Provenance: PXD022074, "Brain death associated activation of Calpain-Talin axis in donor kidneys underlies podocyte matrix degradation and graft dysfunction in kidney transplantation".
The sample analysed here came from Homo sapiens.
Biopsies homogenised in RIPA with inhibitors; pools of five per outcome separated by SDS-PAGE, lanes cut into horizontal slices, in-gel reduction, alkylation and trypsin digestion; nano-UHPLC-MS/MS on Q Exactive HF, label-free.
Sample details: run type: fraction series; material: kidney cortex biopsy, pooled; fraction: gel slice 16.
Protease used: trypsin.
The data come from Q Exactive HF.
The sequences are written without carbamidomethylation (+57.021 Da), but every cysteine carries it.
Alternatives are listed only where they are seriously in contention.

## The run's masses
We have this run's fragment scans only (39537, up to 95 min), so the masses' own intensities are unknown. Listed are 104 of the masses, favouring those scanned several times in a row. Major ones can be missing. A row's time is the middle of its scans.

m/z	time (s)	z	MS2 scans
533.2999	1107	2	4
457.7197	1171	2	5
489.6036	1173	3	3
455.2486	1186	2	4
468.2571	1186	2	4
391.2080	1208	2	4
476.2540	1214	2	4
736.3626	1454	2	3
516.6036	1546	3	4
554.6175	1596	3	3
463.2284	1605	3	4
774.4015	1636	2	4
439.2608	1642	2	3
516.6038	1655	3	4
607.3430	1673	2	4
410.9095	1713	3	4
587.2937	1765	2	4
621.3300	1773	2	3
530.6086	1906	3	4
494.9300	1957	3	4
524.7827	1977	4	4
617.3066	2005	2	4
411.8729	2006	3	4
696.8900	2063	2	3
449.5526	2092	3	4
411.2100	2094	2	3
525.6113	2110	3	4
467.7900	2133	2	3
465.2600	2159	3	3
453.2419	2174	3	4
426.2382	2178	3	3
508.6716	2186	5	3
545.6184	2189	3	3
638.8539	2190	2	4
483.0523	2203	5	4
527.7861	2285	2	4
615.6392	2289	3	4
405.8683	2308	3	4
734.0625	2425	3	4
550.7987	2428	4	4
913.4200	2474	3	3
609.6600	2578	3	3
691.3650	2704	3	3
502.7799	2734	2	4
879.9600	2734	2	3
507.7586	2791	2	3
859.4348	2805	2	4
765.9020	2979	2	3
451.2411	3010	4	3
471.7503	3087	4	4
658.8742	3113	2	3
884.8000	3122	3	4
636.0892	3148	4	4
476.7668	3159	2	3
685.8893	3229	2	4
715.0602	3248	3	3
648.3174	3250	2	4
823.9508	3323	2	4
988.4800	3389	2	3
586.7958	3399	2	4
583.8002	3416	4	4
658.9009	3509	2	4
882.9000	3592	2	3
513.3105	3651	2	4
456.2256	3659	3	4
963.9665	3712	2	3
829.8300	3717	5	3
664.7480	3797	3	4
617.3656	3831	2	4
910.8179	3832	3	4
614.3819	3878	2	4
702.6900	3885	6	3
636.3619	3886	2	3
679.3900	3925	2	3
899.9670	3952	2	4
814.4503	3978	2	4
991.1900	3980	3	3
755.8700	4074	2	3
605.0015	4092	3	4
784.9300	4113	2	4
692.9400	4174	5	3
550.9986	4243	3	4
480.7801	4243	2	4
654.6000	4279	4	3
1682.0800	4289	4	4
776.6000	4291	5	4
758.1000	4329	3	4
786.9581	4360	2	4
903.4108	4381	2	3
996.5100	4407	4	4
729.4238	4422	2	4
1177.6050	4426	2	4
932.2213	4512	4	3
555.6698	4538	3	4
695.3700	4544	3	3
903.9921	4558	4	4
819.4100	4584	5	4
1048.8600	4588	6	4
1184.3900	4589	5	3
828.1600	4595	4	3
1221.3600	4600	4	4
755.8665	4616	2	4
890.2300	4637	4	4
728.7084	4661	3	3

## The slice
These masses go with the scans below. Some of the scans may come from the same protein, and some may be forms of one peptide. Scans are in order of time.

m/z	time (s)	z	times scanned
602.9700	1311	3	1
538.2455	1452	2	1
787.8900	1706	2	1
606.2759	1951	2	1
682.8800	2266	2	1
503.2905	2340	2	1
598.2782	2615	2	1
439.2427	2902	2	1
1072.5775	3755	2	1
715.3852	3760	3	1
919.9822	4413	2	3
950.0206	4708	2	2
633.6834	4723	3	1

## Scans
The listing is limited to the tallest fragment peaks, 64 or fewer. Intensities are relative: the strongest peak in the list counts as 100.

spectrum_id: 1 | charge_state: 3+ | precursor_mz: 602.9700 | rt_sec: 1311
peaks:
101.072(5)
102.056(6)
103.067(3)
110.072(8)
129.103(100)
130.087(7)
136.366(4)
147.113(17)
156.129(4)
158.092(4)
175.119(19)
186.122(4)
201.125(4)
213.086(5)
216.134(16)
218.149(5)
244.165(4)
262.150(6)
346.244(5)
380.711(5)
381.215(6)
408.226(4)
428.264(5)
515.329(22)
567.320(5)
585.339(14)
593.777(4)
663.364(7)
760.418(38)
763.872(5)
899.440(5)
Matched peaks: y1 at 147.113 | y2 at 218.149 | y3 at 346.244 | y6 at 663.364 | y7 at 760.418 | y7++ at 380.711 | b2 at 216.134 | b9 at 899.440 | y1-H2O at 129.103 | y1-NH3 at 130.087 | y2-NH3 at 201.125 | immonium E at 102.056 | y7++ isotope at 381.215
Rank 1: SKGPATVEEM(+15.99)PSETKAK as its M+1 isotope
Reliability: 90%
Protein: PDZ domain-containing protein GIPC2 (GIPC2, Q8TF65)

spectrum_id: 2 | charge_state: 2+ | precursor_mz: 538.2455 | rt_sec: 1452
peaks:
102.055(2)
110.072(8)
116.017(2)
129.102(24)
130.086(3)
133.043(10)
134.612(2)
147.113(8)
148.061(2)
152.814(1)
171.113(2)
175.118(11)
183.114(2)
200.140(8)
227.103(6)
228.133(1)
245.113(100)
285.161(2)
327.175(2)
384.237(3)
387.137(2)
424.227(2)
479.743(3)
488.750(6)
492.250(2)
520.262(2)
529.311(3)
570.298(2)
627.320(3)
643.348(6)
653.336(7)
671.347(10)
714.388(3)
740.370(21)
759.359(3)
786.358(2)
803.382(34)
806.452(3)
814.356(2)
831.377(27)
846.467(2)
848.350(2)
Matched peaks: y1 at 148.061 | y2 at 245.113 | y7 at 848.350 | b2 at 228.133 | b3 at 384.237 | b5 at 570.298 | b6 at 671.347 | b7 at 831.377 | y2-H2O at 227.103 | y3-H2O at 387.137 | b6-H2O at 653.336 | b6-H2O++ at 327.175 | b7-NH3 at 814.356 | a2 at 200.140 | a6 at 643.348 | a7 at 803.382 | immonium E at 102.055 | immonium C(cam) at 133.043
Rank 1: NLREGTCPE
Reliability: 99%
Protein: Serotransferrin (TF, P02787)

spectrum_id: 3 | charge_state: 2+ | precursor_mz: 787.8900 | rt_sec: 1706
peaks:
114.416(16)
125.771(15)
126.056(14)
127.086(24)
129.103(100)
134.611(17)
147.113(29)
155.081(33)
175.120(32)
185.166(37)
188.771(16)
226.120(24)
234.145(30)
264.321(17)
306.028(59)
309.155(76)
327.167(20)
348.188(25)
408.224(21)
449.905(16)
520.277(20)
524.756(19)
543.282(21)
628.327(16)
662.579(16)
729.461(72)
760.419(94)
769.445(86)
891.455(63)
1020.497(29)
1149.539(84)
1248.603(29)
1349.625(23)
Matched peaks: y1 at 147.113 | y7 at 760.419 | y8 at 891.455 | y9 at 1020.497 | y10 at 1149.539 | y11 at 1248.603 | b2 at 155.081 | b3 at 226.120 | b4 at 327.167 | y1-H2O at 129.103 | b4-H2O at 309.155 | b5-H2O at 408.224 | a2 at 127.086
Rank 1: GPATVEEMPSETKAK
Reliability: 99%
Protein: PDZ domain-containing protein GIPC2 (GIPC2, Q8TF65)

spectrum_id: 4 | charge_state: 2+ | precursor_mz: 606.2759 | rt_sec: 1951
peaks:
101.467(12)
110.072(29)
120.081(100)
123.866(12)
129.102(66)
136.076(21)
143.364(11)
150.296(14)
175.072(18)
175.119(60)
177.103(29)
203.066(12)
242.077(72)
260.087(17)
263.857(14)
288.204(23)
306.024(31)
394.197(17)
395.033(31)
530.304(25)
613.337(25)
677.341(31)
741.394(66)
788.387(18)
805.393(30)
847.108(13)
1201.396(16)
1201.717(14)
Matched peaks: y1 at 175.119 | y2 at 288.204 | y4 at 530.304 | y5 at 677.341 | y6 at 805.393 | b2 at 203.066 | b3 at 260.087 | y5-CH4SO at 613.337 | b3-H2O at 242.077 | a2 at 175.072 | immonium F at 120.081
Rank 1: DSGFQM(+15.99)NQLR
Reliability: 99%
Protein: Serotransferrin (TF, P02787)

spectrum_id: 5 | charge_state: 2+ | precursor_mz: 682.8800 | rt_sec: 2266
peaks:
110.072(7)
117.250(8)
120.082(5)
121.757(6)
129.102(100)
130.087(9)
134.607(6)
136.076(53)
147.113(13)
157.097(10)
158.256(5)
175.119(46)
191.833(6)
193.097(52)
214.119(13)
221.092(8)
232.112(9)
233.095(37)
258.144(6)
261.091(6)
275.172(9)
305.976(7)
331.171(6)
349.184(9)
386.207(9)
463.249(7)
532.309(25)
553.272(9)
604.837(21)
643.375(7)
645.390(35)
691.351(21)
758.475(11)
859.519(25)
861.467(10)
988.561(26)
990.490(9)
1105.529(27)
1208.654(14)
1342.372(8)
Matched peaks: y1 at 147.113 | y2 at 275.172 | y4 at 532.309 | y5 at 645.390 | y6 at 758.475 | y7 at 859.519 | y8 at 988.561 | y10 at 1208.654 | y10++ at 604.837 | b2 at 157.097 | b3 at 214.119 | y1-NH3 at 130.087 | y2-NH3 at 258.144 | y3-H2O at 386.207 | a2 at 129.102 | internal GY-CO at 193.097 | internal GY at 221.092 | immonium Y at 136.076
Rank 1: GVGYETILKEQK
Reliability: 90%
Protein: G-protein coupled receptor family C group 5 member C (GPRC5C, Q9NQ84)

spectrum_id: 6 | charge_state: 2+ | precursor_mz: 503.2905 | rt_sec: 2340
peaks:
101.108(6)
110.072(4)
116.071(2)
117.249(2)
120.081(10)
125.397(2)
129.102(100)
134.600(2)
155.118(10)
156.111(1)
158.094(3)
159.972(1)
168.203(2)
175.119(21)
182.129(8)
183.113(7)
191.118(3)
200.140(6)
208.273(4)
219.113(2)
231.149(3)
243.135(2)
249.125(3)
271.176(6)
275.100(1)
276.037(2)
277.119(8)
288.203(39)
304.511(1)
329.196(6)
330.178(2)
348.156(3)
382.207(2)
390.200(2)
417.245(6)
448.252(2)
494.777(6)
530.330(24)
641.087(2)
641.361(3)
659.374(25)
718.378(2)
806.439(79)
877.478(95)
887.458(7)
Matched peaks: y1 at 175.119 | y2 at 288.203 | y3 at 417.245 | y4 at 530.330 | y5 at 659.374 | y6 at 806.439 | y7 at 877.478 | b2 at 200.140 | b6 at 718.378 | y1-NH3 at 158.094 | y2-NH3 at 271.176 | y5-H2O at 641.361 | b2-H2O at 182.129 | b2-NH3 at 183.113 | b3-H2O at 329.196 | b3-NH3 at 330.178 | a1 at 101.108 | precursor-NH3++ at 494.777 | internal AF-CO at 191.118 | internal AF at 219.113 | internal EI at 243.135 | internal FE-CO at 249.125 | internal FE at 277.119 | internal AFE at 348.156 | internal FEI at 390.200 | immonium F at 120.081
Rank 1: KAFEIELR
Reliability: 99%
Protein: PDZ domain-containing protein GIPC2 (GIPC2, Q8TF65)

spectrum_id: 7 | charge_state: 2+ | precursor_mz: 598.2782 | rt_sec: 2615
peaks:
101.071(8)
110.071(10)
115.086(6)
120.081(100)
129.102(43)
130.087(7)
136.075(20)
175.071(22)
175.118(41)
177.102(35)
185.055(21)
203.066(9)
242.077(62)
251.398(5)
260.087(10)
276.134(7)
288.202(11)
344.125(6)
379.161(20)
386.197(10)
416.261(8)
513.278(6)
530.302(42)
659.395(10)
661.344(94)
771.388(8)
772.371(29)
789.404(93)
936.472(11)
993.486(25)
Against scan 4, this peptide measures about 16.00 Da lighter. Recurring here: that scan's b2, b3, y1, y2 and y4. Shifted by that mass: scan 4's y5 to 661.344, y6 to 789.404.
Matched peaks: y1 at 175.118 | y2 at 288.202 | y3 at 416.261 | y4 at 530.302 | y5 at 661.344 | y6 at 789.404 | y7 at 936.472 | y8 at 993.486 | b2 at 203.066 | b3 at 260.087 | y4-NH3 at 513.278 | y6-NH3 at 772.371 | b2-H2O at 185.055 | b3-H2O at 242.077 | a2 at 175.071 | internal FQ at 276.134 | immonium Q at 101.071 | immonium F at 120.081
Rank 1: DSGFQMNQLR
Reliability: 99%
Protein: Serotransferrin (TF, P02787)

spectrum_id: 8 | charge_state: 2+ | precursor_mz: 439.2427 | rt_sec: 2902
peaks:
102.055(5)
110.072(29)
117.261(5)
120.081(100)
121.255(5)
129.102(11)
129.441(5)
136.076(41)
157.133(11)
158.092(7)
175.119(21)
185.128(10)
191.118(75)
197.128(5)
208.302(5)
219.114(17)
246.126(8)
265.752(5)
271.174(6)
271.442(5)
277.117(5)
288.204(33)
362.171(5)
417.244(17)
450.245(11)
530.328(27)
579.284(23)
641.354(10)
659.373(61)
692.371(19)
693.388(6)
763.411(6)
Compared with scan 6, this peptide measures about 128.10 Da lighter. The peaks in common include scan 6's y1, y2, y3, y4 and y5.
Matched peaks: y1 at 175.119 | y2 at 288.204 | y3 at 417.244 | y4 at 530.328 | y5 at 659.373 | b2 at 219.114 | y1-NH3 at 158.092 | y2-NH3 at 271.174 | y5-H2O at 641.354 | a2 at 191.118 | internal FE at 277.117 | immonium E at 102.055 | immonium F at 120.081
Rank 1: AFEIELR
Reliability: 99%
Protein: PDZ domain-containing protein GIPC2 (GIPC2, Q8TF65) (or a close relative)

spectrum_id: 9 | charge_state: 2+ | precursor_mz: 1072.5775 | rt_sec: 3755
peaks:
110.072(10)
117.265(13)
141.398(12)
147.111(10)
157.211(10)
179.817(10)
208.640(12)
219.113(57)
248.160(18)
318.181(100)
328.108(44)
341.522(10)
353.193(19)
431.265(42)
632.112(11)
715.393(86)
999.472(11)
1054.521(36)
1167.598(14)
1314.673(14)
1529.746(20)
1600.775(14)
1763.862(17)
Matched peaks: y1 at 147.111 | y2 at 248.160 | y6 at 715.393 | y9 at 1054.521 | y10 at 1167.598 | y11 at 1314.673 | y13 at 1529.746 | y14 at 1600.775 | b2 at 219.113 | b3 at 318.181 | b4 at 431.265 | immonium H at 110.072
Rank 1: AFVILASQFLSHDPEQLTK
Reliability: 99%
Protein: Acyl-coenzyme A synthetase ACSM2B, mitochondrial (ACSM2B, Q68CK6)

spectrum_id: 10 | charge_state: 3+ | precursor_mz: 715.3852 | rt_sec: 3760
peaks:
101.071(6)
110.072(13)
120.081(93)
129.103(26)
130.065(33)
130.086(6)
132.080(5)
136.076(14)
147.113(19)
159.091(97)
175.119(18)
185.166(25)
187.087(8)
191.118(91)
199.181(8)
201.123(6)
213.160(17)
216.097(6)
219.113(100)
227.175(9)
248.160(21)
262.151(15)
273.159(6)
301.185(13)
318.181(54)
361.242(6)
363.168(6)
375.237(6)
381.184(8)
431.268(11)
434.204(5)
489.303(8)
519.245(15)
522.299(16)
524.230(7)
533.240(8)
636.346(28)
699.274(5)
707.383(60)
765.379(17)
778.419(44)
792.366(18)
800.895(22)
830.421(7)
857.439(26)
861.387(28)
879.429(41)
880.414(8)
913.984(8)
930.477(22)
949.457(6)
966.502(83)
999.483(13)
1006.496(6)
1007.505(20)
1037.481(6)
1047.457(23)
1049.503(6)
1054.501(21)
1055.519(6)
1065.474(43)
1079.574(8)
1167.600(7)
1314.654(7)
Same neutral mass as scan 9, at another charge and at about the same time. Recurring here: that scan's b2, b3, b4, y1, y2, y9, y10 and y11.
Matched peaks: y1 at 147.113 | y2 at 248.160 | y3 at 361.242 | y4 at 489.303 | y7 at 830.421 | y9 at 1054.501 | y10 at 1167.600 | y11 at 1314.654 | y13++ at 765.379 | y14++ at 800.895 | y15++ at 857.439 | y16++ at 913.984 | b2 at 219.113 | b3 at 318.181 | b4 at 431.268 | y1-H2O at 129.103 | y1-NH3 at 130.086 | y8-H2O at 949.457 | y9-NH3 at 1037.481 | y9-NH3++ at 519.245 | a2 at 191.118 | internal VI-CO at 185.166 | internal IL-CO at 199.181 | internal LS at 201.123 | internal VI at 213.160 | internal SQ at 216.097 | internal IL at 227.175 | internal SQF at 363.168 | internal ASQF at 434.204 | immonium Q at 101.071 | immonium H at 110.072 | immonium F at 120.081
Rank 1: AFVILASQFLSHDPEQLTK
Reliability: 99%
Protein: Acyl-coenzyme A synthetase ACSM2B, mitochondrial (ACSM2B, Q68CK6)
Probable co-eluting peptide: VGSHPEGGASWLSTAANFLSR [z=3] - y1 at 175.119 | y2 at 262.151 | y3 at 375.237 | y4 at 522.299 | y5 at 636.346 | y6 at 707.383 | y7 at 778.419 | b9 at 792.366 | y9 at 966.502 | b11 at 1065.474

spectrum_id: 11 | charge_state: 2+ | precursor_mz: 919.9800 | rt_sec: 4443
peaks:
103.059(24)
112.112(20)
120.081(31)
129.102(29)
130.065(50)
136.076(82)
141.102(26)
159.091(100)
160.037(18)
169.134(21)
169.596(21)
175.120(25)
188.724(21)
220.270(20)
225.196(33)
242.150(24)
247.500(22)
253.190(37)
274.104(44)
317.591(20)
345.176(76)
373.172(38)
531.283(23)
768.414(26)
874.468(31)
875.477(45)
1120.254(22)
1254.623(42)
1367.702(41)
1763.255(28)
Matched peaks: nothing assigned
Rank 1: no reliable match

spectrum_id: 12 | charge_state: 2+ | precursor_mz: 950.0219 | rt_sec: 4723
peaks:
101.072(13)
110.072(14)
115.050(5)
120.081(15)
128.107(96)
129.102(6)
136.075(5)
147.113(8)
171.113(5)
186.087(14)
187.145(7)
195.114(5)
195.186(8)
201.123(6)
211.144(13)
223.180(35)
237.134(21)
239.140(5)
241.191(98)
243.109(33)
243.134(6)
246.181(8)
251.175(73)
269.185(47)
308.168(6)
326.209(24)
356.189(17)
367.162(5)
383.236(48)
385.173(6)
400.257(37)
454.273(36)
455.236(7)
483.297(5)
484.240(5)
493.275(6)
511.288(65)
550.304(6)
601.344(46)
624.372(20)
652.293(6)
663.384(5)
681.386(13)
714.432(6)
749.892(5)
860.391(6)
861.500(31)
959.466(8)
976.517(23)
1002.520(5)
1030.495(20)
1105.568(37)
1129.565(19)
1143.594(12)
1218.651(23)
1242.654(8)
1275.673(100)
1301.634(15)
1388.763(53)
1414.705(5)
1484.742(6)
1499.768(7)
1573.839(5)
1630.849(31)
Matched peaks: y1 at 147.113 | y2 at 246.181 | y4 at 454.273 | y5 at 601.344 | y6 at 714.432 | y7 at 861.500 | y8 at 976.517 | y9 at 1105.568 | y10 at 1218.651 | y11 at 1275.673 | y12 at 1388.763 | y14 at 1573.839 | y15 at 1630.849 | b2 at 269.185 | b3 at 326.209 | b5 at 511.288 | b6 at 624.372 | b7 at 681.386 | y1-H2O at 129.102 | b2-H2O at 251.175 | b5-H2O at 493.275 | b7-H2O at 663.384 | b14-NH3 at 1499.768 | a1 at 128.107 | a2 at 241.191 | internal GG at 115.050 | internal LG at 171.113 | internal GQ at 186.087 | internal HV at 237.134 | internal GGQ at 243.109 | internal LE at 243.134 | immonium Q at 101.072 | immonium H at 110.072 | immonium F at 120.081
Rank 1: (+42.01)-LLGGQLGLEDFIFAHVK
Reliability: 55%
Competing matches: (+42.01)-LLGGQIGLEDFIFAHVK, probability 30%
I/L variants: identical fragment masses.
Protein: PDZ domain-containing protein GIPC2 (GIPC2, Q8TF65) (or a close relative)

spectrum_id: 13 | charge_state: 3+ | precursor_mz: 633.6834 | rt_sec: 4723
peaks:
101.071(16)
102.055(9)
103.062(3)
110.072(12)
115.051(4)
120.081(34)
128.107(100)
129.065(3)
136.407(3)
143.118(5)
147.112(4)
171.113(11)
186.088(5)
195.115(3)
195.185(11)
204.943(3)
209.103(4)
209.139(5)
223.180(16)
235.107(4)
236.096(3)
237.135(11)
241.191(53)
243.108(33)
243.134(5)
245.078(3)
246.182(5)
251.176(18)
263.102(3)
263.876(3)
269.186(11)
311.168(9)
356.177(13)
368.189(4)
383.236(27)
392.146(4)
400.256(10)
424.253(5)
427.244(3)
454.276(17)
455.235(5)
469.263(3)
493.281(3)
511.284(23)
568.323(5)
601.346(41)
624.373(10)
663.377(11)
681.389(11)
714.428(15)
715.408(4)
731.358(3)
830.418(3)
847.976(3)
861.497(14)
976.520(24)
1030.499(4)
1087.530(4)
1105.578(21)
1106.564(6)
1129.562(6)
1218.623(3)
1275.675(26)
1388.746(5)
Matched peaks: y1 at 147.112 | y2 at 246.182 | y4 at 454.276 | y5 at 601.346 | y6 at 714.428 | y7 at 861.497 | y8 at 976.520 | y9 at 1105.578 | y11 at 1275.675 | y12 at 1388.746 | b2 at 269.186 | b4 at 383.236 | b5 at 511.284 | b6 at 624.373 | b7 at 681.389 | b2-H2O at 251.176 | b5-H2O at 493.281 | b7-H2O at 663.377 | a1 at 128.107 | a2 at 241.191 | internal GG at 115.051 | internal LG-CO at 143.118 | internal LG at 171.113 | internal GQ at 186.088 | internal AH at 209.103 | internal HV-CO at 209.139 | internal DF-CO at 235.107 | internal HV at 237.135 | internal GGQ at 243.108 | internal LE at 243.134 | internal ED at 245.078 | internal DF at 263.102 | internal EDF at 392.146 | immonium Q at 101.071 | immonium E at 102.055 | immonium H at 110.072 | immonium F at 120.081
Rank 1: (+42.01)-LLGGQLGLEDFIFAHVK
Reliability: 60%
Competing matches: (+42.01)-LLGGQIGLEDFIFAHVK, probability 30%
I/L variants: identical fragment masses.
Protein: PDZ domain-containing protein GIPC2 (GIPC2, Q8TF65) (or a close relative)

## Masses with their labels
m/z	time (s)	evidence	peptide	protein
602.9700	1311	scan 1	SKGPATVEEM(+15.99)PSETKAK as its M+1 isotope	GIPC2
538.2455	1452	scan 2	NLREGTCPE	TF
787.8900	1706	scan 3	GPATVEEMPSETKAK	GIPC2
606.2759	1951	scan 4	DSGFQM(+15.99)NQLR	TF
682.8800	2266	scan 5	GVGYETILKEQK	GPRC5C
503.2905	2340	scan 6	KAFEIELR	GIPC2
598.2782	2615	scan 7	DSGFQMNQLR	TF
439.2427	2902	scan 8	AFEIELR	GIPC2 (or a close relative)
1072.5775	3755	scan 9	AFVILASQFLSHDPEQLTK	ACSM2B
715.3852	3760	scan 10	AFVILASQFLSHDPEQLTK	ACSM2B
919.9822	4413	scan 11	unknown	-
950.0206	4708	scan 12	(+42.01)-LLGGQLGLEDFIFAHVK (I or L uncertain)	GIPC2 (or a close relative)
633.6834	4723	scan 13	(+42.01)-LLGGQLGLEDFIFAHVK (I or L uncertain)	GIPC2 (or a close relative)

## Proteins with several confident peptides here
- Scans 1, 3, 6, 8, 12 and 13: 5 peptides of PDZ domain-containing protein GIPC2 (GIPC2, Q8TF65). These scans cover residues 96-112, 200-207 and 229-245 of its 315 residues. 2 of the peptides could also come from a close relative.
- Scans 2, 4 and 7: 2 peptides of Serotransferrin (TF, P02787). These scans cover residues 123-132 and 344-352 of its 698 residues.